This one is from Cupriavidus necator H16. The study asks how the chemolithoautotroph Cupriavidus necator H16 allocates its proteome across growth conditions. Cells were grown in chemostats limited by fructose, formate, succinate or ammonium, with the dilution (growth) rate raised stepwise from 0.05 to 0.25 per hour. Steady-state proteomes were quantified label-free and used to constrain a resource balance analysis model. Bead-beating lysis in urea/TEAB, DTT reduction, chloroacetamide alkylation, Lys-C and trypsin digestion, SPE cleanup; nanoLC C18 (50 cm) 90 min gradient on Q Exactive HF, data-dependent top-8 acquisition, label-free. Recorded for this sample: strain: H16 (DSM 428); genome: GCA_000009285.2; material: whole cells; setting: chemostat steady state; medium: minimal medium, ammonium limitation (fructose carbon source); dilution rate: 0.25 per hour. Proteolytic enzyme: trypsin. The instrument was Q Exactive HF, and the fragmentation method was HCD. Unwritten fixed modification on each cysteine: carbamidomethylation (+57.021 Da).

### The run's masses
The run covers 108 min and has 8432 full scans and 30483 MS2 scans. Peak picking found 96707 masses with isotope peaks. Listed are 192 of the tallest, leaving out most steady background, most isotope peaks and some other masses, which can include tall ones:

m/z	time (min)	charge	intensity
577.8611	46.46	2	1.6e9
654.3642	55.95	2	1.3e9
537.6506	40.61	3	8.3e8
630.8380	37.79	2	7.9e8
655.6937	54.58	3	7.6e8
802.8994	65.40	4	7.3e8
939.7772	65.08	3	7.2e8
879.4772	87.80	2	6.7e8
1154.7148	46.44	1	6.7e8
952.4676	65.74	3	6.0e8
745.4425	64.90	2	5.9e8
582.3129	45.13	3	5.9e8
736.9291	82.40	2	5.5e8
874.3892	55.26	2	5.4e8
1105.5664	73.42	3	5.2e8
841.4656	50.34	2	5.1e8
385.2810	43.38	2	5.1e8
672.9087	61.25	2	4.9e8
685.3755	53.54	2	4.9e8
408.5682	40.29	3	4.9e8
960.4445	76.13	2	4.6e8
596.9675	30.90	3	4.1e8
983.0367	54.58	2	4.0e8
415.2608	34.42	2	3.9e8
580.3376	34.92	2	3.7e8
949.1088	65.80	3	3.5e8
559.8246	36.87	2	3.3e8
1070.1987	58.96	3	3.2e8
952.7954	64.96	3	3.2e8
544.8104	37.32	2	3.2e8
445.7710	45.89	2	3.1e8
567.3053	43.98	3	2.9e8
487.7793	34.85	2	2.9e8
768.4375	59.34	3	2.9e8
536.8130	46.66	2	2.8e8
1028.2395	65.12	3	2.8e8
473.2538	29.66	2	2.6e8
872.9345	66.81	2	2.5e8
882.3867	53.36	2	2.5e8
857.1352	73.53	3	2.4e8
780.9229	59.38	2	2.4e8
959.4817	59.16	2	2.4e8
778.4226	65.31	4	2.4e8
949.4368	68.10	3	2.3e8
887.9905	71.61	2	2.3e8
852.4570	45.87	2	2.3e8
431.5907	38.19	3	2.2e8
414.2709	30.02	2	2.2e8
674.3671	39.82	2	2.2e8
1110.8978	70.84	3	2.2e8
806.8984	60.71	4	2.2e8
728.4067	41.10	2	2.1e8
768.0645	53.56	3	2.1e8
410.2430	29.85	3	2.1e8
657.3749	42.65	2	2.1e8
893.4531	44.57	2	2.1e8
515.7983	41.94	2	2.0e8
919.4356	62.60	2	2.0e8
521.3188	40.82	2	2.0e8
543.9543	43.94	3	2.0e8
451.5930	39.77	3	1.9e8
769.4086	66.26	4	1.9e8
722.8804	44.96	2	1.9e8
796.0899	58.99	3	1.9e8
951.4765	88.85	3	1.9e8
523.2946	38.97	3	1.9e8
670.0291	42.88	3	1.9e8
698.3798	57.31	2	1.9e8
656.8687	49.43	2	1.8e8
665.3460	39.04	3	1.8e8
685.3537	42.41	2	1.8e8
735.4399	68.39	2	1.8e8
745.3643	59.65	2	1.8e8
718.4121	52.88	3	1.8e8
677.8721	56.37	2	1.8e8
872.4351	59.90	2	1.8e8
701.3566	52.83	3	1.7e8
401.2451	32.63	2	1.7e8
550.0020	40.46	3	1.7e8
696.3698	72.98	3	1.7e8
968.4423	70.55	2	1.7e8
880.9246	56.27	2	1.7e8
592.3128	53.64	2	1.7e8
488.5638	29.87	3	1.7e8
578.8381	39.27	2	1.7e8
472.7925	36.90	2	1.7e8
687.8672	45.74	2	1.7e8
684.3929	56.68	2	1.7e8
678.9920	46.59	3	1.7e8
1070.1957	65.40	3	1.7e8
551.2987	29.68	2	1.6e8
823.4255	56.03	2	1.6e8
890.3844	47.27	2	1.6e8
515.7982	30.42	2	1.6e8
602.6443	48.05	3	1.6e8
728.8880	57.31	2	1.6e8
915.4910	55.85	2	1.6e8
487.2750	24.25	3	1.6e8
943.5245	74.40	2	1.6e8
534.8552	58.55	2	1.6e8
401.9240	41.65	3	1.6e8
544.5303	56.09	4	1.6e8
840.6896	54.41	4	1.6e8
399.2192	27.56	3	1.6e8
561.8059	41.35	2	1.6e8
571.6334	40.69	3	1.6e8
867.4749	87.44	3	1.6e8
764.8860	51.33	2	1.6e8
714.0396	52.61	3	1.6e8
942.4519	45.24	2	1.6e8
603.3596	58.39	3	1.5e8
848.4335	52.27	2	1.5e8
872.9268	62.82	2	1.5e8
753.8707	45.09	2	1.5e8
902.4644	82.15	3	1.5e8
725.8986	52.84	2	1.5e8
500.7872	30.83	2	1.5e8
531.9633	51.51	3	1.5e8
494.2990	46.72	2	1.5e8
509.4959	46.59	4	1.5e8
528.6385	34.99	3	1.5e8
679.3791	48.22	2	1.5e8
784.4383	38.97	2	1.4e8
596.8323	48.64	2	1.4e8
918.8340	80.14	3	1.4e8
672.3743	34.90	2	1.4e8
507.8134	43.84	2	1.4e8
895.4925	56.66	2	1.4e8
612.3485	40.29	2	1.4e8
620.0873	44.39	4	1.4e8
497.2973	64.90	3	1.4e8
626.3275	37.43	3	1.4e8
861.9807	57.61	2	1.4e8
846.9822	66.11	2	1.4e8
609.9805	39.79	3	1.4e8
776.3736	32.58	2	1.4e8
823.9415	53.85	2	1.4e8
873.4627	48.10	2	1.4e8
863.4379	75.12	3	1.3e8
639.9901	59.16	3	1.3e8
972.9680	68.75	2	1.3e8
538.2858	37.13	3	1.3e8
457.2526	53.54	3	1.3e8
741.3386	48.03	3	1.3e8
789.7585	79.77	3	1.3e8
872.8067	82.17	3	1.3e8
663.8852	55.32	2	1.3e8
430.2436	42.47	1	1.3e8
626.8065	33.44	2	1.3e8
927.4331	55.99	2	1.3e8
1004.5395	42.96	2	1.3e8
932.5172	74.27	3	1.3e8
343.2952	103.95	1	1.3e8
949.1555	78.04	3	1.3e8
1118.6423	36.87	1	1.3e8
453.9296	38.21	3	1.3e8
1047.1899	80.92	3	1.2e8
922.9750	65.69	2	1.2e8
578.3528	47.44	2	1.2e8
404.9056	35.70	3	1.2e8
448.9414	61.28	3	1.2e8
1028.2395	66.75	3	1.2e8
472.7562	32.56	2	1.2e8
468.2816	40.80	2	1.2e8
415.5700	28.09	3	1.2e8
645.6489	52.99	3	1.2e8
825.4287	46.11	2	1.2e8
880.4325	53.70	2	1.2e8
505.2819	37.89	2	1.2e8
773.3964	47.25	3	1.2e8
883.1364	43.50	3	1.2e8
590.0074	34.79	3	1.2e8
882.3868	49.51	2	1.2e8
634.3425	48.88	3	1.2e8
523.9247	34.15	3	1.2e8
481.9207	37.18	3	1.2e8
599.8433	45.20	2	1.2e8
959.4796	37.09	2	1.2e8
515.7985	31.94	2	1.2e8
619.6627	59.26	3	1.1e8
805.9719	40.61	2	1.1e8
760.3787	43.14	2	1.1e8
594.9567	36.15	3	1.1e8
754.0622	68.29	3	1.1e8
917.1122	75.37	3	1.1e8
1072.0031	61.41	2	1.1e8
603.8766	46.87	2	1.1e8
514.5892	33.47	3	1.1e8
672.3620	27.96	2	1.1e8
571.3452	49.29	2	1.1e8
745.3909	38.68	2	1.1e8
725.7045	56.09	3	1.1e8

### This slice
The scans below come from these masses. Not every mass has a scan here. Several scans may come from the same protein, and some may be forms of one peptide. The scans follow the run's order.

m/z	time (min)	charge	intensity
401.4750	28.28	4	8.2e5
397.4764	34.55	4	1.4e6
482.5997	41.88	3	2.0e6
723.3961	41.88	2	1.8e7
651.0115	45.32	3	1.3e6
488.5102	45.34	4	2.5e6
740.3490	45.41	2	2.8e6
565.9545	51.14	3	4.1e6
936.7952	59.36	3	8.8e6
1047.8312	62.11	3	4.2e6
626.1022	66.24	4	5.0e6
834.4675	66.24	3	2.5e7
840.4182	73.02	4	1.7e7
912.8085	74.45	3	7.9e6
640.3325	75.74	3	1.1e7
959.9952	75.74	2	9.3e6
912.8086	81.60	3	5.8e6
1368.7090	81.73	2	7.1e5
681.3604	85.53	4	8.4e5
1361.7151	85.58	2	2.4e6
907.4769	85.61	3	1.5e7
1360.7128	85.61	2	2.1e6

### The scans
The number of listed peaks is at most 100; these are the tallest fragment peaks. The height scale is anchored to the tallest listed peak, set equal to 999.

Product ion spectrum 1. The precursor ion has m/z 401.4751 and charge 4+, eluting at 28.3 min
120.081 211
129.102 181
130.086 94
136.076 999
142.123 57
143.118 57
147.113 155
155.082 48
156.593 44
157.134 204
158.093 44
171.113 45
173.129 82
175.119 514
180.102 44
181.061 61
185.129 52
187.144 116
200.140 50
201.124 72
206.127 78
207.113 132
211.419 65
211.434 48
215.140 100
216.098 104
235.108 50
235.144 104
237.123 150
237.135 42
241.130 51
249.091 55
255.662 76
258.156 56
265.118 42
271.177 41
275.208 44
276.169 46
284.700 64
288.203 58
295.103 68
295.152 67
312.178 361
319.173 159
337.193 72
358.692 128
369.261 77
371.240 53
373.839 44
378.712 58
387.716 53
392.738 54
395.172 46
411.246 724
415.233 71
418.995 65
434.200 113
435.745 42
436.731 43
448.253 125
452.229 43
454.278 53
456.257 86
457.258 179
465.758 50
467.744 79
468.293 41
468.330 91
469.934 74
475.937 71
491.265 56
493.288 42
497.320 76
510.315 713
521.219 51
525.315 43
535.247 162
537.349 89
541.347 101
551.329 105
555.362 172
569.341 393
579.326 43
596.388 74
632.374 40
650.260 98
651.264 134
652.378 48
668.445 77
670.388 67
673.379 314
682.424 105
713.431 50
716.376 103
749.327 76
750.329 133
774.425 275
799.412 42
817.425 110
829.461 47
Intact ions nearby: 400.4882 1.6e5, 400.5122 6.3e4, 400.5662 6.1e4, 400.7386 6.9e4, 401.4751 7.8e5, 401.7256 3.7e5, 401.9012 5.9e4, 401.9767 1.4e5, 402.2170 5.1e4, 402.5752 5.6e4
Proposed sequence: LTRPTLM[Oxidation]TYVVHR
Reliability: 0.99
Ion assignments:
y1: 175.119
y2: 312.178
y2²⁺: 156.593
y3: 411.246
y3²⁺: 206.127
y4: 510.315
y4²⁺: 255.662
y5: 673.379
y5²⁺: 337.193
y6: 774.425
y6²⁺: 387.716
b2: 215.140
b3: 371.240
b4: 468.293
b5: 569.341
b6: 682.424
b7: 829.461
b7²⁺: 415.233
b8²⁺: 465.758
y1-NH3: 158.093
y2-NH3: 295.152
y4-NH3: 493.288
y6-H2O²⁺: 378.712
y7-H2O²⁺: 452.229
b5-H2O: 551.329
b5-H2O²⁺: 276.169
a2: 187.144
a5: 541.347
internal TY-CO: 237.123
internal VH: 237.135
internal M[Oxidation]T: 249.091
internal TR: 258.156
internal TY: 265.118
internal TRPT: 456.257
imm Y: 136.076

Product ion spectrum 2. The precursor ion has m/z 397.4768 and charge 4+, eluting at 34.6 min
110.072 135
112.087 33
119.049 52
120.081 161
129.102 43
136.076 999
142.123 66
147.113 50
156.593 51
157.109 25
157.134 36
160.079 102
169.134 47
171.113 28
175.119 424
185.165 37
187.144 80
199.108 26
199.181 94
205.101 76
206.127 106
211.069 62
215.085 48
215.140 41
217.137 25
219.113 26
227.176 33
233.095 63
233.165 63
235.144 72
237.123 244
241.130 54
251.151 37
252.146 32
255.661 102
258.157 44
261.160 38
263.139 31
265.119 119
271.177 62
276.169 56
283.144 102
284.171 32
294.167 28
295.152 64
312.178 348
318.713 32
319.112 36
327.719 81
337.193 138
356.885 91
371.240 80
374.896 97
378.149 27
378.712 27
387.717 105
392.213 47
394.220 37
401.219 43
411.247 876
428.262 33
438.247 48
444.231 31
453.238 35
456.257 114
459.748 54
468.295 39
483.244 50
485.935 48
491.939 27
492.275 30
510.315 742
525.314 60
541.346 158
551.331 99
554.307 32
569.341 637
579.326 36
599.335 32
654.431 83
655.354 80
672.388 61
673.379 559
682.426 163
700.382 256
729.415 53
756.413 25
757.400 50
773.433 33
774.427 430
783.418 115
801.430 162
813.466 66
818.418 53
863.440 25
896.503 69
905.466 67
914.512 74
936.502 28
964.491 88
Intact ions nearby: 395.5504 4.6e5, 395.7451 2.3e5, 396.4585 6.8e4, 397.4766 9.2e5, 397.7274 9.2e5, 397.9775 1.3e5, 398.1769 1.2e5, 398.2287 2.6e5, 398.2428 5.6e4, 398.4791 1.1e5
Against scan 1, this peptide measures about 15.99 Da lighter. Recurring here: that scan's y3, y3²⁺, y4, y4²⁺, y5, y5²⁺, y6 and y6²⁺. Shifted by that mass: that scan's b7 to 813.466.
Proposed sequence: LTRPTLMTYVVHR
Reliability: 0.99
Ion assignments:
y1: 175.119
y2: 312.178
y2²⁺: 156.593
y3: 411.247
y3²⁺: 206.127
y4: 510.315
y4²⁺: 255.661
y5: 673.379
y5²⁺: 337.193
y6: 774.427
y6²⁺: 387.717
y7: 905.466
y7²⁺: 453.238
y12³⁺: 491.939
b2: 215.140
b3: 371.240
b4: 468.295
b5: 569.341
b6: 682.426
b7: 813.466
b8: 914.512
y1-H2O: 157.109
y2-H2O: 294.167
y2-NH3: 295.152
y3-NH3: 394.220
y6-H2O: 756.413
y6-NH3: 757.400
y6-H2O²⁺: 378.712
y7-H2O²⁺: 444.231
b5-H2O: 551.331
b5-H2O²⁺: 276.169
b8-H2O: 896.503
a2: 187.144
a5: 541.346
a6: 654.431
internal PT-CO: 171.113
internal PT: 199.108
internal MT-CO: 205.101
internal MT-H2O: 215.085
internal MT: 233.095
internal YV-CO: 235.144
internal TY-CO: 237.123
internal TR: 258.157
internal YV: 263.139
internal TY: 265.119
internal TRPT: 456.257
imm H: 110.072
imm R-NH3: 112.087
imm Y: 136.076
y12³⁺ isotope: 492.275

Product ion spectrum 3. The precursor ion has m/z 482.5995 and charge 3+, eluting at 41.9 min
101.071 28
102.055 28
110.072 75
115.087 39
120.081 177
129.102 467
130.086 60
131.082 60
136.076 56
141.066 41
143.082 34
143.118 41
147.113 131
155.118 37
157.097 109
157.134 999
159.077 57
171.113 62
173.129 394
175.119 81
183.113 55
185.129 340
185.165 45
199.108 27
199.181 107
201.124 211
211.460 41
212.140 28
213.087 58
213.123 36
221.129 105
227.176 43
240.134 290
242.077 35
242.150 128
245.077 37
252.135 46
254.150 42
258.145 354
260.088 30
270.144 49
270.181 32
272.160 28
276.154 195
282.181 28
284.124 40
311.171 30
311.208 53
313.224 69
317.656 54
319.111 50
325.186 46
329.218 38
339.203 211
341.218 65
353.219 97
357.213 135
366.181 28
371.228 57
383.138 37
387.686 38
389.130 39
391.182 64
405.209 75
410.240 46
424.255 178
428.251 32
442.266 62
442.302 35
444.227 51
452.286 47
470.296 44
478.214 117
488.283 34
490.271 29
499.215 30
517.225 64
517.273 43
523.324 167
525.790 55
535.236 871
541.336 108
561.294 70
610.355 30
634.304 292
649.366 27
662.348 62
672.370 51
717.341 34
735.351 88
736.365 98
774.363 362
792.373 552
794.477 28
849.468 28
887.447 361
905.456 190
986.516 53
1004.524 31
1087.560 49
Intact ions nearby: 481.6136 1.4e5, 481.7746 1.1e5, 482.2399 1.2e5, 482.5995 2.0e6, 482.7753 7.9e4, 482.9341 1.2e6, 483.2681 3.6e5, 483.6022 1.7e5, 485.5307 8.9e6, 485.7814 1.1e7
Proposed sequence: ALGVTVIGTVGSDEK
Reliability: 0.99
Ion assignments:
y1: 147.113
y2: 276.154
y3: 391.182
y4: 478.214
y5: 535.236
y6: 634.304
y6²⁺: 317.656
y7: 735.351
y8: 792.373
y9: 905.456
y10: 1004.524
b2: 185.129
b3: 242.150
b4: 341.218
b5: 442.266
b6: 541.336
y1-H2O: 129.102
y1-NH3: 130.086
y2-H2O: 258.145
y5-H2O: 517.225
y7-H2O: 717.341
y8-H2O: 774.363
y8-H2O²⁺: 387.686
y9-H2O: 887.447
y9-H2O²⁺: 444.227
y10-H2O: 986.516
y11-H2O: 1087.560
b5-H2O: 424.255
b6-H2O: 523.324
b9-H2O: 794.477
a2: 157.134
a4: 313.224
internal GT-CO: 131.082
internal GT-H2O: 141.066
internal LG-CO: 143.118
internal GV: 157.097
internal GT: 159.077
internal LG: 171.113
internal VT-CO: 173.129
internal VT-H2O: 183.113
internal VT: 201.124
internal GSD-H2O: 242.077
internal DE: 245.077
internal IGT-H2O: 254.150
internal GSD: 260.088
internal LGV: 270.181
internal IGT: 272.160
internal GVTV: 357.213
internal LGVT: 371.228
internal GSDE: 389.130
imm E: 102.055

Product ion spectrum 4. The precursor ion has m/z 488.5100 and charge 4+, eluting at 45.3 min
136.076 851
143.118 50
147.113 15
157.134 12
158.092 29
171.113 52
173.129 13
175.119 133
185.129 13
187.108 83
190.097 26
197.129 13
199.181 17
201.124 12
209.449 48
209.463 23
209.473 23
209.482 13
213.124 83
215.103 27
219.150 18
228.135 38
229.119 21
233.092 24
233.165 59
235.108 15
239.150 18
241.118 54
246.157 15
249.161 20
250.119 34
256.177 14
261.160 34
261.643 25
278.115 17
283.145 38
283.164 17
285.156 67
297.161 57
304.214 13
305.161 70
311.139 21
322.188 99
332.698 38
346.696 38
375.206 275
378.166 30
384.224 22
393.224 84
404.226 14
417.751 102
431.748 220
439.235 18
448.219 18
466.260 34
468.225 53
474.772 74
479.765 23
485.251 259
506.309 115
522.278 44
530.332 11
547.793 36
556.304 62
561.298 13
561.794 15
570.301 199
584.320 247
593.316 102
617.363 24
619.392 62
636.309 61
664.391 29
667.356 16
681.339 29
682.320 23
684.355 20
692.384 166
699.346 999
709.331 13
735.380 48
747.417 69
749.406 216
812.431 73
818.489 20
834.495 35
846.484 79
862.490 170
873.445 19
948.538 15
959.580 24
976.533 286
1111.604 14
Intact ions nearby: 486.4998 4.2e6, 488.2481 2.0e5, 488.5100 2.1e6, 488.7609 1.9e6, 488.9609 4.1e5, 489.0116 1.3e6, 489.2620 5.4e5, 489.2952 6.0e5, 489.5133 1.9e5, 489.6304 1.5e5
Proposed sequence: VRHEAVGLNYIDVYFR
Reliability: 0.99
Ion assignments:
y1: 175.119
y2: 322.188
y3: 485.251
y4: 584.320
y5: 699.346
y6: 812.431
b2: 256.177
b4: 522.278
b4²⁺: 261.643
b5: 593.316
b5²⁺: 297.161
b6: 692.384
b6²⁺: 346.696
b7: 749.406
b7²⁺: 375.206
b8: 862.490
b8²⁺: 431.748
b9: 976.533
b10²⁺: 570.301
b12²⁺: 684.355
y1-NH3: 158.092
y2-NH3: 305.161
y3-NH3: 468.225
y5-H2O: 681.339
y5-NH3: 682.320
b2-NH3: 239.150
b9-H2O²⁺: 479.765
b10-H2O²⁺: 561.298
b10-NH3²⁺: 561.794
a6: 664.391
a8: 834.495
a9: 948.538
internal AV-CO: 143.118
internal AV: 171.113
internal DV-CO: 187.108
internal ID-CO: 201.124
internal DV: 215.103
internal LN: 228.135
internal ID: 229.119
internal NY-CO: 250.119
internal NY: 278.115
internal YF-CO: 283.145
internal GLN: 285.156
internal YF: 311.139
internal DVY: 378.166
internal VGLN: 384.224
internal GLNY: 448.219
imm Y: 136.076
Probable co-eluting peptide: IAHPLTGGVILFAR, charge 3, m/z 488.96; its peaks: b2 185.129, y2 246.157, y3 393.224, y4 506.309, y5 619.392, b8 747.417, b9 846.484

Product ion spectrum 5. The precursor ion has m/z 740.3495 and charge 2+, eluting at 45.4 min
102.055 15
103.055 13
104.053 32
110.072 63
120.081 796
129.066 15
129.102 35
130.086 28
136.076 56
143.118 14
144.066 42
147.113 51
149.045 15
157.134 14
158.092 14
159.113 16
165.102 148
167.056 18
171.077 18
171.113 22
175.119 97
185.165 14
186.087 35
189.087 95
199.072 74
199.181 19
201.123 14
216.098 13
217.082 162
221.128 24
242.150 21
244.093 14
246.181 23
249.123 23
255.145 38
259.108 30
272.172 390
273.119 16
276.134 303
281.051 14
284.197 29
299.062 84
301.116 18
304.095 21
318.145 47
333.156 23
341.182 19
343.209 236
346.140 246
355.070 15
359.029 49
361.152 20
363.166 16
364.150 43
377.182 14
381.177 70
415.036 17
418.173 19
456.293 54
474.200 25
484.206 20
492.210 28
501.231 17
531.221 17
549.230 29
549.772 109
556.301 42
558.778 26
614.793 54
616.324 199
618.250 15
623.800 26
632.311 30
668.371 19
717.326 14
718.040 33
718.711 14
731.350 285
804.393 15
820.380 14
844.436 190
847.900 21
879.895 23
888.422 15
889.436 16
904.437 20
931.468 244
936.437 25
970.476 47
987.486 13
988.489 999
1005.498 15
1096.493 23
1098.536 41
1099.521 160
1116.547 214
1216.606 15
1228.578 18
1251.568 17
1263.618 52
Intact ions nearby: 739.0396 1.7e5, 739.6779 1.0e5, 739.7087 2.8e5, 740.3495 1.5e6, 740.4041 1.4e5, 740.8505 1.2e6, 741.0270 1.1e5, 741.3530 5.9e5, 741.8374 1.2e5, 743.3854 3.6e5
Proposed sequence: DTFQGSLDCLAPR
Reliability: 0.99
Ion assignments:
y1: 175.119
y2: 272.172
y3: 343.209
y4: 456.293
y5: 616.324
y6: 731.350
y7: 844.436
y8: 931.468
y9: 988.489
y10: 1116.547
y10²⁺: 558.778
y11: 1263.618
y11²⁺: 632.311
b2: 217.082
b3: 364.150
b4: 492.210
b5: 549.230
y1-NH3: 158.092
y2-NH3: 255.145
y9-H2O: 970.476
y10-H2O: 1098.536
y10-NH3: 1099.521
y10-H2O²⁺: 549.772
y11-NH3²⁺: 623.800
b2-H2O: 199.072
b3-H2O: 346.140
b4-H2O: 474.200
b5-H2O: 531.221
b6-H2O: 618.250
a2: 189.087
internal QG: 186.087
internal SL: 201.123
internal TF-CO: 221.128
internal TF: 249.123
internal QGS: 273.119
internal FQ: 276.134
internal FQG: 333.156
internal TFQ: 377.182
imm F: 120.081

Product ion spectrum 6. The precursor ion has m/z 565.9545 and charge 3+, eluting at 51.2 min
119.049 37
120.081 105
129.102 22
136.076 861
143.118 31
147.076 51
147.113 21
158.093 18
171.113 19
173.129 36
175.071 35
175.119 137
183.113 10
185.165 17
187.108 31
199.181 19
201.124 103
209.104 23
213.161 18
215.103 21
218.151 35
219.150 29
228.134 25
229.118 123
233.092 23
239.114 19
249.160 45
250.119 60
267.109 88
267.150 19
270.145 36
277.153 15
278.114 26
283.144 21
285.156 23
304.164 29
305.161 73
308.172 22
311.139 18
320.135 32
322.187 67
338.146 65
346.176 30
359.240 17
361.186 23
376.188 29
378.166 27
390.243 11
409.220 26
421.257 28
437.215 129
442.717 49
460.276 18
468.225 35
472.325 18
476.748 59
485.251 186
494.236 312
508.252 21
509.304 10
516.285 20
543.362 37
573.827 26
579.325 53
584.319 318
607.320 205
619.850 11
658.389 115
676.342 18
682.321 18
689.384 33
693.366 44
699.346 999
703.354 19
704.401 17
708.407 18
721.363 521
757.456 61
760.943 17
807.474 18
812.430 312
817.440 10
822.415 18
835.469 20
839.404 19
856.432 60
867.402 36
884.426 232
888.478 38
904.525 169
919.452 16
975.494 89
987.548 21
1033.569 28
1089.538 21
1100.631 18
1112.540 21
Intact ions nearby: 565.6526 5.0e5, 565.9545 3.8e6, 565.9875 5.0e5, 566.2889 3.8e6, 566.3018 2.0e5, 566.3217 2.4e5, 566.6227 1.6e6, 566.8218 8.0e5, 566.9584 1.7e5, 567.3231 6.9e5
Compared with scan 4, this peptide measures about 255.17 Da lighter. The peaks in common include that scan's y1, y2, y3, y4, y5 and y6. Moved by the same mass: that scan's b4 to 267.109 (b2 here), b5 to 338.146 (b3 here), b6 to 437.215 (b4 here), b7 to 494.236 (b5 here), b8 to 607.320 (b6 here).
Proposed sequence: HEAVGLNYIDVYFR
Reliability: 0.99
Ion assignments:
y1: 175.119
y2: 322.187
y3: 485.251
y4: 584.319
y5: 699.346
y6: 812.430
y7: 975.494
y8: 1089.538
b2: 267.109
b3: 338.146
b4: 437.215
b5: 494.236
b6: 607.320
b6²⁺: 304.164
b7: 721.363
b7²⁺: 361.186
b8: 884.426
b8²⁺: 442.717
b10: 1112.540
y1-NH3: 158.093
y2-NH3: 305.161
y3-NH3: 468.225
y5-NH3: 682.321
b3-H2O: 320.135
b7-H2O: 703.354
b8-NH3: 867.402
a2: 239.114
a4: 409.220
a6: 579.325
a7: 693.366
a8: 856.432
internal AV-CO: 143.118
internal AV: 171.113
internal DV-CO: 187.108
internal ID-CO: 201.124
internal DV: 215.103
internal LN: 228.134
internal ID: 229.118
internal YI-CO: 249.160
internal NY-CO: 250.119
internal YI: 277.153
internal NY: 278.114
internal YF-CO: 283.144
internal GLN: 285.156
internal YF: 311.139
internal DVY: 378.166
imm F: 120.081
imm Y: 136.076
Probable co-eluting peptide: SSLVAHLVAQTQLEAK, charge 3, m/z 565.65; its peaks: y1 147.113, b2 175.071, y2 218.151, y4 460.276, y6 689.384, b7 708.407, b8 807.474, y7 817.440, y8 888.478, y9 987.548, y10 1100.631

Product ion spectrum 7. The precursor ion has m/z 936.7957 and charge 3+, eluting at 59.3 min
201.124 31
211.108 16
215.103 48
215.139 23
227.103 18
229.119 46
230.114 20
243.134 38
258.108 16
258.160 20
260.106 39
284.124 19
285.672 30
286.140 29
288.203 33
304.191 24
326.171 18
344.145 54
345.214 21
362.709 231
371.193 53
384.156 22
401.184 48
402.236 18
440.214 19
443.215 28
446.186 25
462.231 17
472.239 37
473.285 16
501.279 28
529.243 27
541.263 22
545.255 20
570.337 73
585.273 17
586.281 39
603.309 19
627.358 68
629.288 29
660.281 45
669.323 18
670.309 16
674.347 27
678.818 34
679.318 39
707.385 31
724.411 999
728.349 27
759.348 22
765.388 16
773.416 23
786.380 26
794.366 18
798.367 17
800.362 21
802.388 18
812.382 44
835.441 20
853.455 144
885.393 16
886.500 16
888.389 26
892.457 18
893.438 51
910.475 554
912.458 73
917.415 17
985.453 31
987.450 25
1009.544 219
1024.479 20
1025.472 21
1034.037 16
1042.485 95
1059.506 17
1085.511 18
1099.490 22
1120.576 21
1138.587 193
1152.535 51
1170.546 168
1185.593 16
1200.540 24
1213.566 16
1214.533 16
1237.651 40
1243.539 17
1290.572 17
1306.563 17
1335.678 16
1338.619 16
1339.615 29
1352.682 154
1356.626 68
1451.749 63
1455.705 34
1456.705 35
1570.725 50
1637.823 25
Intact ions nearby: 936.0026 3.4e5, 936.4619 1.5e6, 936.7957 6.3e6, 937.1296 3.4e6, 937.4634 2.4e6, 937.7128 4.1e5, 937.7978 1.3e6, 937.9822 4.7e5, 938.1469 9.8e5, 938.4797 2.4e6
Proposed sequence: IEQTGGPEVMQWVDVEVGEPGPGQLR selected as M+1
Reliability: 0.99
Ion assignments:
y2: 288.203
y4: 473.285
y5: 570.337
y5²⁺: 285.672
y6: 627.358
y7: 724.411
y7²⁺: 362.709
y8: 853.455
y9: 910.475
y10: 1009.544
y11: 1138.587
y12: 1237.651
y13: 1352.682
y14: 1451.749
y15: 1637.823
b2: 243.134
b3: 371.193
b4: 472.239
b6: 586.281
b8: 812.382
b10: 1042.485
b11: 1170.546
b12: 1356.626
b13: 1455.705
b14: 1570.725
y7-NH3: 707.385
y8-H2O: 835.441
y9-H2O: 892.457
y11-H2O: 1120.576
b8-H2O: 794.366
b9-H2O: 893.438
b10-H2O: 1024.479
b11-H2O: 1152.535
b12-H2O: 1338.619
a2: 215.139
internal EV-CO: 201.124
internal EV-H2O: 211.108
internal VD: 215.103
internal PE: 227.103
internal EV: 229.119
internal QT: 230.114
internal EQ: 258.108
internal MQ: 260.106
internal GPE: 284.124
internal EVG: 286.140
internal PEV: 326.171
internal DVE: 344.145
internal WVD: 401.184
internal VDVE: 443.215
internal MQW: 446.186
internal QWVD: 529.243
internal VMQW: 545.255
internal PEVMQ: 585.273
b12-H2O isotope: 1339.615
b13 isotope: 1456.705

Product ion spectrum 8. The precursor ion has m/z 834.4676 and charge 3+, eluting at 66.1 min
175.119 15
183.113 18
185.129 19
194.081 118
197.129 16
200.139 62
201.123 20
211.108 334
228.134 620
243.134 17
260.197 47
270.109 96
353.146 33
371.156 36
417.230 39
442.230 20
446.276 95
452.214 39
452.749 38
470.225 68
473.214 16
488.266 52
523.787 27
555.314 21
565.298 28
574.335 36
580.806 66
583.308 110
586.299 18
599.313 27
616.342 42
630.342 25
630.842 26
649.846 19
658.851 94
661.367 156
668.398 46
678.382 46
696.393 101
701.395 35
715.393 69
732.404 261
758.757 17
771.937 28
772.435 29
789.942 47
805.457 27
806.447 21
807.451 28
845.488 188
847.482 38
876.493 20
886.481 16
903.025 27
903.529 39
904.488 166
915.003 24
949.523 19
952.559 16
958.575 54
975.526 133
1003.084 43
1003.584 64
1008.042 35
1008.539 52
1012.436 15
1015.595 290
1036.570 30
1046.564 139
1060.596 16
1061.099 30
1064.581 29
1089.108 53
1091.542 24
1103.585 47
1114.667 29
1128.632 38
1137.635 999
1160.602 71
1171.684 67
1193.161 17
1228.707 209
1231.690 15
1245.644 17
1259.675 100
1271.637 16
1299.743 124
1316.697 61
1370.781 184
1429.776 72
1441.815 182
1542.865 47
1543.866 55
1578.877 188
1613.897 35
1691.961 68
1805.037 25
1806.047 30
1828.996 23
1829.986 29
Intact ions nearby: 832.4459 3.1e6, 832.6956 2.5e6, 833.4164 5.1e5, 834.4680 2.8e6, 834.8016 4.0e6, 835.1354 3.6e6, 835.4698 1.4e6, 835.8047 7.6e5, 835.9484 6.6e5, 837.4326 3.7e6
Proposed sequence: VQPGDTVLLHAAAGGVGLIASQWLK
Reliability: 0.99
Ion assignments:
y2: 260.197
y3: 446.276
y4: 574.335
y5: 661.367
y6: 732.404
y7: 845.488
y8: 958.575
y9: 1015.595
y10: 1114.667
y11: 1171.684
y12: 1228.707
y13: 1299.743
y14: 1370.781
y15: 1441.815
y16: 1578.877
y16²⁺: 789.942
y17: 1691.961
y18: 1805.037
y18²⁺: 903.025
y19²⁺: 952.559
y20²⁺: 1003.084
y22²⁺: 1089.108
y23²⁺: 1137.635
y23³⁺: 758.757
b2: 228.134
y23-H2O²⁺: 1128.632
y24-NH3²⁺: 1193.161
b2-NH3: 211.108
b19-H2O²⁺: 876.493
a2: 200.139
internal TV-H2O: 183.113
internal IA: 185.129
internal TV: 201.123
internal PGD: 270.109
internal PGDT: 371.156
internal PGDTV: 470.225
internal ASQW: 473.214
internal PGDTVL: 583.308
y18²⁺ isotope: 903.529
y20²⁺ isotope: 1003.584
y18 isotope: 1806.047

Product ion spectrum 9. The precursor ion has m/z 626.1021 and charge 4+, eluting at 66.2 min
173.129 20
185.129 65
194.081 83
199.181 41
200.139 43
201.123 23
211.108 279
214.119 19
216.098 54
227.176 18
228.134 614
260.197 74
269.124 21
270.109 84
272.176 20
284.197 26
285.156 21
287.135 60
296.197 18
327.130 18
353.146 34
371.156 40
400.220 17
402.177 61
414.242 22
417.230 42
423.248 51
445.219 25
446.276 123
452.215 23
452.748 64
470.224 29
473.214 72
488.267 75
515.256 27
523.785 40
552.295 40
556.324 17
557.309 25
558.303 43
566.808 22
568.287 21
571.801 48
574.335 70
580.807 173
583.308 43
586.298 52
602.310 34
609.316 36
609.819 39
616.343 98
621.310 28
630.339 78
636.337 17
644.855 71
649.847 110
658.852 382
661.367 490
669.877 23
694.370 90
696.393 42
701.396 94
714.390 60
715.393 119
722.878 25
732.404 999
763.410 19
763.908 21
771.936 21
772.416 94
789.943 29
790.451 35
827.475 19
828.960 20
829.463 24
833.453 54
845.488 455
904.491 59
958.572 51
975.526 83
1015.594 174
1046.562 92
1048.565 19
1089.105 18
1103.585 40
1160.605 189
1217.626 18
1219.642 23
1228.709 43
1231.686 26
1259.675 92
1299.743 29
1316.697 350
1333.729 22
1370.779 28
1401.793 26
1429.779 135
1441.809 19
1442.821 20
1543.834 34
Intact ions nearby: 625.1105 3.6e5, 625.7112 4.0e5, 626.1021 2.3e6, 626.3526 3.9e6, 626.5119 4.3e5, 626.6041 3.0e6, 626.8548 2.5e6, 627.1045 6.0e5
The same neutral mass as scan 8, in a different charge state and at about the same time. Recurring here: scan 8's y8, y9, y12, y13, y14, y15, y16²⁺ and y22²⁺.
Proposed sequence: VQPGDTVLLHAAAGGVGLIASQWLK
Reliability: 0.99
Ion assignments:
y2: 260.197
y3: 446.276
y4: 574.335
y5: 661.367
y6: 732.404
y7: 845.488
y7²⁺: 423.248
y8: 958.572
y9: 1015.594
y12: 1228.709
y13: 1299.743
y14: 1370.779
y15: 1441.809
y16²⁺: 789.943
y22²⁺: 1089.105
b2: 228.134
b15²⁺: 694.370
b17: 1543.834
b17²⁺: 772.416
b18²⁺: 828.960
y4-H2O: 556.324
y4-NH3: 557.309
y6-H2O: 714.390
y7-H2O: 827.475
y7-H2O²⁺: 414.242
b2-NH3: 211.108
b17-H2O²⁺: 763.410
b17-NH3²⁺: 763.908
a2: 200.139
internal TV-CO: 173.129
internal IA: 185.129
internal LL-CO: 199.181
internal TV: 201.123
internal AAA: 214.119
internal SQ: 216.098
internal LL: 227.176
internal ASQ-H2O: 269.124
internal PGD: 270.109
internal GLI: 284.197
internal AGGV: 285.156
internal ASQ: 287.135
internal PGDT: 371.156
internal IASQ: 400.220
internal SQW: 402.177
internal PGDTV: 470.224
internal ASQW: 473.214
internal PGDTVL: 583.308
y16²⁺ isotope: 790.451
b18²⁺ isotope: 829.463
y15 isotope: 1442.821

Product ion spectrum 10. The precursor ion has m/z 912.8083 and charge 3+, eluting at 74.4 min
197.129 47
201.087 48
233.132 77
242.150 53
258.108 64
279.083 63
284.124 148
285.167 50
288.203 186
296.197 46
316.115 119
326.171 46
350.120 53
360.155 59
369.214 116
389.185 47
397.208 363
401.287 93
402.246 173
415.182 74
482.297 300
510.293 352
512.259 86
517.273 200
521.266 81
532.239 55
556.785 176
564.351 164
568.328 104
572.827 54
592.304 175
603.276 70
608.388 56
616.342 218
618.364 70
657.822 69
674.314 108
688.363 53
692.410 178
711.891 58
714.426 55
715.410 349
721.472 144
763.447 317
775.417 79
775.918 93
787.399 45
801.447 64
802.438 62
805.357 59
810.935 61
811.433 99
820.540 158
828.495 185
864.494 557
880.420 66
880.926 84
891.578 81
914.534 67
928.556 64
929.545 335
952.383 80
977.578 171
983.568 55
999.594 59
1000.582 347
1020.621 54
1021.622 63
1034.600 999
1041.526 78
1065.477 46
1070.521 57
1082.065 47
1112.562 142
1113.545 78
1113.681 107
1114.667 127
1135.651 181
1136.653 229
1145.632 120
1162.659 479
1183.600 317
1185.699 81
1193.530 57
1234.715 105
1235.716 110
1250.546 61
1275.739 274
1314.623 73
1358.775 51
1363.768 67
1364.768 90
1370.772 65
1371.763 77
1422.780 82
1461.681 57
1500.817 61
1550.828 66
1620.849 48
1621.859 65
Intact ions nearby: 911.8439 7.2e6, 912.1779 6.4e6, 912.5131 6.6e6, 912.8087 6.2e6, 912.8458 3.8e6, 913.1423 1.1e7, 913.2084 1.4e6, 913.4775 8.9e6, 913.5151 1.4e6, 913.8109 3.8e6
Proposed sequence: LPDAIPFDTAAAMM[Oxidation]LQGLTAQYLIR
Reliability: 0.98
Ion assignments:
y2: 288.203
y3: 401.287
y4: 564.351
y5: 692.410
y6: 763.447
y7: 864.494
y8: 977.578
y9: 1034.600
y10: 1162.659
y11: 1275.739
y12: 1422.780
y12²⁺: 711.891
b3: 326.171
b4: 397.208
b5: 510.293
b10: 1041.526
b11: 1112.562
b12: 1183.600
b14: 1461.681
y10-NH3: 1145.632
y10-H2O²⁺: 572.827
y12-CH4SO: 1358.775
a4: 369.214
a5: 482.297
internal PDA: 284.124
internal AMM[Oxidation]: 350.120
internal PFD: 360.155
internal M[Oxidation]LQ: 389.185
internal PFDTA: 532.239
internal PFDTAA: 603.276

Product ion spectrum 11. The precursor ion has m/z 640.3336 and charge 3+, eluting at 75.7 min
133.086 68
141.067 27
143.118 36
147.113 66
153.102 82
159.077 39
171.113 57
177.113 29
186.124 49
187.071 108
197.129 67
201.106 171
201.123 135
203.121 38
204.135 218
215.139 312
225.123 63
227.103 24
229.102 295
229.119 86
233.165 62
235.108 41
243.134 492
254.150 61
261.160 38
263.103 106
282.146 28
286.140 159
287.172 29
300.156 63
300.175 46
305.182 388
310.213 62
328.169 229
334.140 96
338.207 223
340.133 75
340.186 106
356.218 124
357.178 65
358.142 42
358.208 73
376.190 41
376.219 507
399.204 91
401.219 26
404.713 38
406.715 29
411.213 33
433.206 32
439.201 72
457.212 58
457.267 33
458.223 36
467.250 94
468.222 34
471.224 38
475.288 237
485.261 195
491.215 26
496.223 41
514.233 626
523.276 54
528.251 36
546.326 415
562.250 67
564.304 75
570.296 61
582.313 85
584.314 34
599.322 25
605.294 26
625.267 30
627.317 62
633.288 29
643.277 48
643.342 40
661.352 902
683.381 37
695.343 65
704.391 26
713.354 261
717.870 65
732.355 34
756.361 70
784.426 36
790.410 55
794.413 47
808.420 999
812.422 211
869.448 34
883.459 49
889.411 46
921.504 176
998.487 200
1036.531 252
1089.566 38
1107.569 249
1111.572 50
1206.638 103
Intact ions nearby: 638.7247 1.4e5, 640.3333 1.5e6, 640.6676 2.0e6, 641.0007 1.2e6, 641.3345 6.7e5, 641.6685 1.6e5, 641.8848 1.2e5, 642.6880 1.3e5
Proposed sequence: ELLEPMVADLFDAVATGK
Reliability: 0.99
Ion assignments:
y1: 147.113
y2: 204.135
y3: 305.182
y4: 376.219
y5: 475.288
y6: 546.326
y7: 661.352
y8: 808.420
y8²⁺: 404.713
y9: 921.504
y10: 1036.531
y11: 1107.569
y12: 1206.638
y14²⁺: 717.870
b2: 243.134
b3: 356.218
b4: 485.261
b5: 582.313
b6: 713.354
b7: 812.422
b8: 883.459
b9: 998.487
b10: 1111.572
y2-H2O: 186.124
y3-H2O: 287.172
y4-H2O: 358.208
y7-H2O: 643.342
y8-H2O: 790.410
y11-H2O: 1089.566
b2-H2O: 225.123
b3-H2O: 338.207
b4-H2O: 467.250
b5-H2O: 564.304
b6-H2O: 695.343
b7-H2O: 794.413
a2: 215.139
a4: 457.267
a7: 784.426
internal TG-H2O: 141.067
internal VA-CO: 143.118
internal TG: 159.077
internal VA: 171.113
internal AD: 187.071
internal PM-CO: 201.106
internal DL-CO: 201.123
internal EP: 227.103
internal PM: 229.102
internal DL: 229.119
internal LF-CO: 233.165
internal FD-CO: 235.108
internal LF: 261.160
internal FD: 263.103
internal VAD: 286.140
internal ADL: 300.156
internal PMV: 328.169
internal FDA: 334.140
internal EPM-H2O: 340.133
internal LEP: 340.186
internal DAVA: 357.178
internal EPM: 358.142
internal DLF: 376.190
internal PMVA: 399.204
internal FDAV: 433.206
internal EPMV: 457.212
internal LEPM: 471.224
internal DLFD: 491.215
internal PMVAD: 514.233
internal PMVADL: 627.317

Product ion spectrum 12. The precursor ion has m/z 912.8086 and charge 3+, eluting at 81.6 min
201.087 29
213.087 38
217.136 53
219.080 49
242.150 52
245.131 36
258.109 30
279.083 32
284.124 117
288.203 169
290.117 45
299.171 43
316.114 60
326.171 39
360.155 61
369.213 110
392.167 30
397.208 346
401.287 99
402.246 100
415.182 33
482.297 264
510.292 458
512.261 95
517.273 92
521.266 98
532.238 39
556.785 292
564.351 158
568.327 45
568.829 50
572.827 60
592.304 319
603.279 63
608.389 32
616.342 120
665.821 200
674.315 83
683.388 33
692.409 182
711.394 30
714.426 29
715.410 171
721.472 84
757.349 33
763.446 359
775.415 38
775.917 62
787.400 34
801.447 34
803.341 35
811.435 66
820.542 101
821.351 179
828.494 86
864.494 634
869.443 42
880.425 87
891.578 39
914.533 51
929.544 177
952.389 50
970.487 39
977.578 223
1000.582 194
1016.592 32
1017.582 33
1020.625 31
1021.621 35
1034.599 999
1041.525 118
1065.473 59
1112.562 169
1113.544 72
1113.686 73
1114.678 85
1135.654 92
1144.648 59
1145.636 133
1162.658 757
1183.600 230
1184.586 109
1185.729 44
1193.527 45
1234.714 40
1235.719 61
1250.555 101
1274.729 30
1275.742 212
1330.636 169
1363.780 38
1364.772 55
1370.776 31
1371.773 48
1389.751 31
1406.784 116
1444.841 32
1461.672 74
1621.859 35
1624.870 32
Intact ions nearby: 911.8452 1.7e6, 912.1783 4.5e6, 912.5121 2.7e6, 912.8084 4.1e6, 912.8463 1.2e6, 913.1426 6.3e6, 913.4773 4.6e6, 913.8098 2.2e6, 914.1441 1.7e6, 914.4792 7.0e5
The same precursor as scan 10, but 7 min later. A modification may sit on another residue here, which would move the fragments between the two sites. Recurring here: that scan's y4, y5, y6, y7, y8, y9, y10 and y11.
Proposed sequence: LPDAIPFDTAAAM[Oxidation]MLQGLTAQYLIR
Reliability: 0.98
Ion assignments:
y2: 288.203
y3: 401.287
y4: 564.351
y5: 692.409
y6: 763.446
y7: 864.494
y8: 977.578
y9: 1034.599
y10: 1162.658
y11: 1275.742
y12: 1406.784
b3: 326.171
b4: 397.208
b5: 510.292
b8: 869.443
b9: 970.487
b10: 1041.525
b11: 1112.562
b12: 1183.600
b13: 1330.636
b14: 1461.672
y9-H2O: 1016.592
y9-NH3: 1017.582
y10-H2O: 1144.648
y10-NH3: 1145.636
y10-H2O²⁺: 572.827
y12-NH3: 1389.751
a4: 369.213
a5: 482.297
internal PD: 213.087
internal AM[Oxidation]: 219.080
internal LQ: 242.150
internal PF: 245.131
internal M[Oxidation]M: 279.083
internal PDA: 284.124
internal AAM[Oxidation]: 290.117
internal LQG: 299.171
internal PFD: 360.155
internal M[Oxidation]ML: 392.167
internal PFDTA: 532.238
internal PFDTAA: 603.279

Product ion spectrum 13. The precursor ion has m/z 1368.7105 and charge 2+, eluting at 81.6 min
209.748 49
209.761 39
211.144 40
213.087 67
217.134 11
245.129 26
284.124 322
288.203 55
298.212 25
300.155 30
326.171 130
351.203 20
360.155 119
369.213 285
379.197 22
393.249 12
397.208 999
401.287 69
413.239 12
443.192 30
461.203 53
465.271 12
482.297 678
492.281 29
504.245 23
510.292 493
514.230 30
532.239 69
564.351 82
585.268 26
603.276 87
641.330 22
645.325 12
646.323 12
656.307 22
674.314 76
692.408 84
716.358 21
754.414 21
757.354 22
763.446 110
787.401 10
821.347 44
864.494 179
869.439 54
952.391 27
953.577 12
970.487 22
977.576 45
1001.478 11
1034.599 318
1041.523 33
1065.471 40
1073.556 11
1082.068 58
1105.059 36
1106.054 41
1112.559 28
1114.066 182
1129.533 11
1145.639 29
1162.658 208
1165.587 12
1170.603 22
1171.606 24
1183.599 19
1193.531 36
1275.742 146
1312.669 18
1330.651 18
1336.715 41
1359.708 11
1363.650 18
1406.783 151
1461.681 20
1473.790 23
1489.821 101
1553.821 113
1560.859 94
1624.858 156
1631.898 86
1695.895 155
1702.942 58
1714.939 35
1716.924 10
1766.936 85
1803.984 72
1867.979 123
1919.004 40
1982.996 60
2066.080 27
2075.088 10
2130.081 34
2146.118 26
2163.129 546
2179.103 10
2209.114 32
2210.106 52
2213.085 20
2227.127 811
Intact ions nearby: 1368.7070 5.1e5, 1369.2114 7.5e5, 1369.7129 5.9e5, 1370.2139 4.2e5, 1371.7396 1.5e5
The same neutral mass as scan 12, at another charge and at about the same time. Shared peaks include that scan's y5, y6, y7, y8, y9, y10, y11 and y12.
Proposed sequence: LPDAIPFDTAAAM[Oxidation]MLQGLTAQYLIR
Reliability: 0.98
Ion assignments:
y2: 288.203
y3: 401.287
y4: 564.351
y5: 692.408
y6: 763.446
y7: 864.494
y8: 977.576
y9: 1034.599
y10: 1162.658
y11: 1275.742
y12: 1406.783
y13: 1553.821
y14: 1624.858
y15: 1695.895
y16: 1766.936
y17: 1867.979
y18: 1982.996
y19: 2130.081
y20: 2227.127
y20²⁺: 1114.066
y21²⁺: 1170.603
b2: 211.144
b3: 326.171
b4: 397.208
b5: 510.292
b7: 754.414
b8: 869.439
b9: 970.487
b10: 1041.523
b11: 1112.559
b12: 1183.599
b14: 1461.681
y10-NH3: 1145.639
y13-CH4SO: 1489.821
y14-CH4SO: 1560.859
y15-CH4SO: 1631.898
y16-CH4SO: 1702.942
y17-CH4SO: 1803.984
y18-CH4SO: 1919.004
y19-CH4SO: 2066.080
y20-CH4SO: 2163.129
y20-H2O: 2209.114
y20-NH3: 2210.106
y20-CH4SO²⁺: 1082.068
y20-H2O²⁺: 1105.059
b4-H2O: 379.197
b5-H2O: 492.281
b12-H2O: 1165.587
a4: 369.213
a5: 482.297
precursor-CH4SO²⁺: 1336.715
precursor-H2O²⁺: 1359.708
internal PD: 213.087
internal PF-CO: 217.134
internal PF: 245.129
internal PDA: 284.124
internal DAI: 300.155
internal PFD: 360.155
internal PFDT: 461.203
internal PFDTA: 532.239
internal PFDTAA: 603.276
internal PDAIPF: 641.330

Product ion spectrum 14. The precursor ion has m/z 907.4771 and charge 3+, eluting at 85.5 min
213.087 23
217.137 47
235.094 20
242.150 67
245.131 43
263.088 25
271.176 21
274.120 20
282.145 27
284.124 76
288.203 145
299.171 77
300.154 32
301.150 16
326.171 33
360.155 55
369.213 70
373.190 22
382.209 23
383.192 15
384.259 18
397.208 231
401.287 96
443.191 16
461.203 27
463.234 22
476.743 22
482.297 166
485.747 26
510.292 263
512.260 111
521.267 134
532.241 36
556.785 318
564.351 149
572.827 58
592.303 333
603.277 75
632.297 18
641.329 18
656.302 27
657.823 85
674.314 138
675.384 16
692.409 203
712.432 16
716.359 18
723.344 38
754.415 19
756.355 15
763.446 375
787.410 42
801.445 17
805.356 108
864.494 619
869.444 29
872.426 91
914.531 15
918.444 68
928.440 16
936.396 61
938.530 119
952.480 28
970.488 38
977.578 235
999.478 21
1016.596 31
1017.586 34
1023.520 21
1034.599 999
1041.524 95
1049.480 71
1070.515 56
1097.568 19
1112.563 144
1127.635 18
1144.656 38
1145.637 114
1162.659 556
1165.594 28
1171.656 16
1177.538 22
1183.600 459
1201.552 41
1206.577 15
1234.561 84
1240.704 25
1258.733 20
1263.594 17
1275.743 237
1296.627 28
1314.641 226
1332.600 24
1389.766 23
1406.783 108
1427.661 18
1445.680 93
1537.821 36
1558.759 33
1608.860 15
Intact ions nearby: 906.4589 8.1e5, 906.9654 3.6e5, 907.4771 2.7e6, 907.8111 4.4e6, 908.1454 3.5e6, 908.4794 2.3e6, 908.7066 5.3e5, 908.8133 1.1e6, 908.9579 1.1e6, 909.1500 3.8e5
Relative to scan 10, this peptide measures about 15.99 Da lighter. Shared peaks include scan 10's y4, y5, y6, y7, y8, y9, y10 and y11. Shifted by that mass: scan 10's b14 to 1445.680, y12 to 1406.783.
Proposed sequence: LPDAIPFDTAAAMMLQGLTAQYLIR
Reliability: 0.95
Ion assignments:
y2: 288.203
y3: 401.287
y4: 564.351
y5: 692.409
y6: 763.446
y7: 864.494
y8: 977.578
y9: 1034.599
y10: 1162.659
y11: 1275.743
y12: 1406.783
y13: 1537.821
y14: 1608.860
b3: 326.171
b4: 397.208
b5: 510.292
b7: 754.415
b8: 869.444
b9: 970.488
b10: 1041.524
b11: 1112.563
b12: 1183.600
b13: 1314.641
b14: 1445.680
b15: 1558.759
y2-NH3: 271.176
y3-NH3: 384.259
y5-NH3: 675.384
y9-H2O: 1016.596
y10-H2O: 1144.656
y10-NH3: 1145.637
y10-H2O²⁺: 572.827
y12-NH3: 1389.766
b9-H2O: 952.480
b10-H2O: 1023.520
b12-H2O: 1165.594
b13-H2O: 1296.627
b14-H2O: 1427.661
a4: 369.213
a5: 482.297
internal PD: 213.087
internal ML-CO: 217.137
internal MM-CO: 235.094
internal LQ: 242.150
internal ML: 245.131
internal MM: 263.088
internal AAM: 274.120
internal PDA: 284.124
internal LQG: 299.171
internal DAI: 300.154
internal TAQ: 301.150
internal PFD: 360.155
internal MLQ: 373.190
internal PFDT: 461.203
internal PFDTA: 532.241
internal PFDTAA: 603.277
internal PDAIPF: 641.329

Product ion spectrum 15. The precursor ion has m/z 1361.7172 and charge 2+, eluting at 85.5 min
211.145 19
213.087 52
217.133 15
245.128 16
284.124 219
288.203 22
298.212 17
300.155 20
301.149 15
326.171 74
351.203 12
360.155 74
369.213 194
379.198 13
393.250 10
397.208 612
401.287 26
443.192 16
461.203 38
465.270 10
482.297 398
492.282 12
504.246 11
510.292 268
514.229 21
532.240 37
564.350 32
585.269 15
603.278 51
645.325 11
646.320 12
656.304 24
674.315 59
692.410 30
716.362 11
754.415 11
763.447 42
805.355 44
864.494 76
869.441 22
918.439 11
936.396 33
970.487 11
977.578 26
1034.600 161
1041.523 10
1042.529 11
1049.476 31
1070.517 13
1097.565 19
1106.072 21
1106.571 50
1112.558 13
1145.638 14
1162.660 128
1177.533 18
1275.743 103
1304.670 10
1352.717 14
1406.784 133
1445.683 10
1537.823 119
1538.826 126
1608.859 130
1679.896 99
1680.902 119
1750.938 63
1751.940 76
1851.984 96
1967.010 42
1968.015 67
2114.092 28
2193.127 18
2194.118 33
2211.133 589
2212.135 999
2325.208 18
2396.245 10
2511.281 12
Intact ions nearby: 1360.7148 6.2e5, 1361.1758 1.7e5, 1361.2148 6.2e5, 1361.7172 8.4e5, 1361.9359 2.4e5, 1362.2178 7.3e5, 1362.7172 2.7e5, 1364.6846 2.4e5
Proposed sequence: LPDAIPFDTAAAMMLQGLTAQYLIR selected as M+2
Reliability: 0.99
Ion assignments:
y2: 288.203
y3: 401.287
y4: 564.350
y5: 692.410
y6: 763.447
y7: 864.494
y8: 977.578
y9: 1034.600
y10: 1162.660
y11: 1275.743
y12: 1406.784
y13: 1537.823
y14: 1608.859
y15: 1679.896
y16: 1750.938
y17: 1851.984
y18: 1967.010
y19: 2114.092
y20: 2211.133
y20²⁺: 1106.072
b2: 211.145
b3: 326.171
b4: 397.208
b5: 510.292
b7: 754.415
b8: 869.441
b9: 970.487
b10: 1041.523
b11: 1112.558
b14: 1445.683
y10-NH3: 1145.638
y20-H2O: 2193.127
y20-NH3: 2194.118
y20-NH3²⁺: 1097.565
b4-H2O: 379.198
b5-H2O: 492.282
a4: 369.213
a5: 482.297
internal PD: 213.087
internal PF-CO: 217.133
internal PF: 245.128
internal PDA: 284.124
internal DAI: 300.155
internal TAQ: 301.149
internal PFD: 360.155
internal PFDT: 461.203
internal PFDTA: 532.240
internal PFDTAA: 603.278
b10 isotope: 1042.529
y20²⁺ isotope: 1106.571
y13 isotope: 1538.826
y15 isotope: 1680.902
y16 isotope: 1751.940
y18 isotope: 1968.015
y20 isotope: 2212.135

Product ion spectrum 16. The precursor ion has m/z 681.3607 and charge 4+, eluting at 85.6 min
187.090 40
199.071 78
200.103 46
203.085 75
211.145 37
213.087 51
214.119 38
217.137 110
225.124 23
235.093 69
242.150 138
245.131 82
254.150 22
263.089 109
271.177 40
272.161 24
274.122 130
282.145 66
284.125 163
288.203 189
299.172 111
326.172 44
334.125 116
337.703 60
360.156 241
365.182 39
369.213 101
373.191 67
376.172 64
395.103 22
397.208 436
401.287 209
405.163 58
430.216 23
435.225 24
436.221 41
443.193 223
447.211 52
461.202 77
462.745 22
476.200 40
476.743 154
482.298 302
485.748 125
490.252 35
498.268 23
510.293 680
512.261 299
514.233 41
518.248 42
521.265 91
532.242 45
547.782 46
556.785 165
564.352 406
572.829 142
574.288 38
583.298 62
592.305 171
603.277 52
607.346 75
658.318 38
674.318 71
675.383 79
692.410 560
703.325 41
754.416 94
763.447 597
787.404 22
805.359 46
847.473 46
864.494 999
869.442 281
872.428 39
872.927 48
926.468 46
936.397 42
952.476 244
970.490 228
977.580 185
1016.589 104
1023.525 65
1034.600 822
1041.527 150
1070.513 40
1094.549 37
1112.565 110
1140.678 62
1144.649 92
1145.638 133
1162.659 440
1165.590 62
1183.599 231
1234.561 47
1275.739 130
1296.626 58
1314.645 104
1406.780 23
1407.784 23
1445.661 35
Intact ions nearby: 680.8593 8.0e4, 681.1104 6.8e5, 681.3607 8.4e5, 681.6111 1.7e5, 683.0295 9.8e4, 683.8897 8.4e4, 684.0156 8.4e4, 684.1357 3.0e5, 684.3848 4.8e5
Proposed sequence: LPDAIPFDTAAAMMLQGLTAQYLIR selected as M+2
Reliability: 0.95
Ion assignments:
y2: 288.203
y3: 401.287
y4: 564.352
y5: 692.410
y6: 763.447
y7: 864.494
y8: 977.580
y9: 1034.600
y10: 1162.659
y11: 1275.739
y12: 1406.780
b2: 211.145
b3: 326.172
b4: 397.208
b5: 510.293
b6: 607.346
b7: 754.416
b8: 869.442
b9: 970.490
b10: 1041.527
b11: 1112.565
b12: 1183.599
b13: 1314.645
y2-NH3: 271.177
y5-NH3: 675.383
y7-NH3: 847.473
y9-H2O: 1016.589
y10-H2O: 1144.649
y10-NH3: 1145.638
y10-H2O²⁺: 572.829
b9-H2O: 952.476
b10-H2O: 1023.525
b11-H2O: 1094.549
b12-H2O: 1165.590
b13-H2O: 1296.626
a4: 369.213
a5: 482.298
internal AQ: 200.103
internal AM: 203.085
internal PD: 213.087
internal AAA: 214.119
internal MM-CO: 235.093
internal LQ: 242.150
internal PF: 245.131
internal GLT-H2O: 254.150
internal MM: 263.089
internal GLT: 272.161
internal AAM: 274.122
internal PDA: 284.125
internal LQG: 299.172
internal AMM: 334.125
internal PFD: 360.156
internal MLQ: 373.191
internal MML: 376.172
internal AAMM: 405.163
internal AMML: 447.211
internal PFDT: 461.202
internal PFDTA: 532.242
internal PFDTAA: 603.277
y12 isotope: 1407.784

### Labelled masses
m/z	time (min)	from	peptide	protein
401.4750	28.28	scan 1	LTRPTLM[Oxidation]TYVVHR	Quinone oxidoreductase (Q0KD42)
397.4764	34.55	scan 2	LTRPTLMTYVVHR	Quinone oxidoreductase (Q0KD42)
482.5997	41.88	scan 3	ALGVTVIGTVGSDEK	Quinone oxidoreductase (Q0KD42)
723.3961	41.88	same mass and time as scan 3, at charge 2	ALGVTVIGTVGSDEK	Quinone oxidoreductase (Q0KD42)
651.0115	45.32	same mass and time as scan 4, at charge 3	VRHEAVGLNYIDVYFR	Quinone oxidoreductase (Q0KD42)
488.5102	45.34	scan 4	VRHEAVGLNYIDVYFR	Quinone oxidoreductase (Q0KD42)
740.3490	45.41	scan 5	DTFQGSLDCLAPR	Quinone oxidoreductase (Q0KD42)
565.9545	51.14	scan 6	HEAVGLNYIDVYFR	Quinone oxidoreductase (Q0KD42)
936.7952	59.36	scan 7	IEQTGGPEVMQWVDVEVGEPGPGQLR selected as M+1	Quinone oxidoreductase (Q0KD42)
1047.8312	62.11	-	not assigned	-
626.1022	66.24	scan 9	VQPGDTVLLHAAAGGVGLIASQWLK	Quinone oxidoreductase (Q0KD42)
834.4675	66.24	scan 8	VQPGDTVLLHAAAGGVGLIASQWLK	Quinone oxidoreductase (Q0KD42)
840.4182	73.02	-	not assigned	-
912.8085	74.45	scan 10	LPDAIPFDTAAAMM[Oxidation]LQGLTAQYLIR	Quinone oxidoreductase (Q0KD42)
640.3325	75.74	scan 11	ELLEPMVADLFDAVATGK	Quinone oxidoreductase (Q0KD42)
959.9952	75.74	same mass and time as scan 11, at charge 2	ELLEPMVADLFDAVATGK	Quinone oxidoreductase (Q0KD42)
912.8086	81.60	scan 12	LPDAIPFDTAAAM[Oxidation]MLQGLTAQYLIR	Quinone oxidoreductase (Q0KD42)
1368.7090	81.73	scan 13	LPDAIPFDTAAAM[Oxidation]MLQGLTAQYLIR	Quinone oxidoreductase (Q0KD42)
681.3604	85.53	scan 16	LPDAIPFDTAAAMMLQGLTAQYLIR selected as M+2	Quinone oxidoreductase (Q0KD42)
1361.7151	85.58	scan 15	LPDAIPFDTAAAMMLQGLTAQYLIR selected as M+2	Quinone oxidoreductase (Q0KD42)
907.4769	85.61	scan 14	LPDAIPFDTAAAMMLQGLTAQYLIR	Quinone oxidoreductase (Q0KD42)
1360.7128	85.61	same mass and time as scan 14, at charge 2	LPDAIPFDTAAAMMLQGLTAQYLIR	Quinone oxidoreductase (Q0KD42)

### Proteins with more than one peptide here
- Scans 1, 2, 3, 4, 5, 6, 7, 8, 9, 10, 11, 12, 13, 14, 15 and 16: 9 peptides of Quinone oxidoreductase (H16_A0933, Q0KD42). These scans cover residues 7-48, 108-132, 137-176, 219-231 and 260-290 of its 325 residues.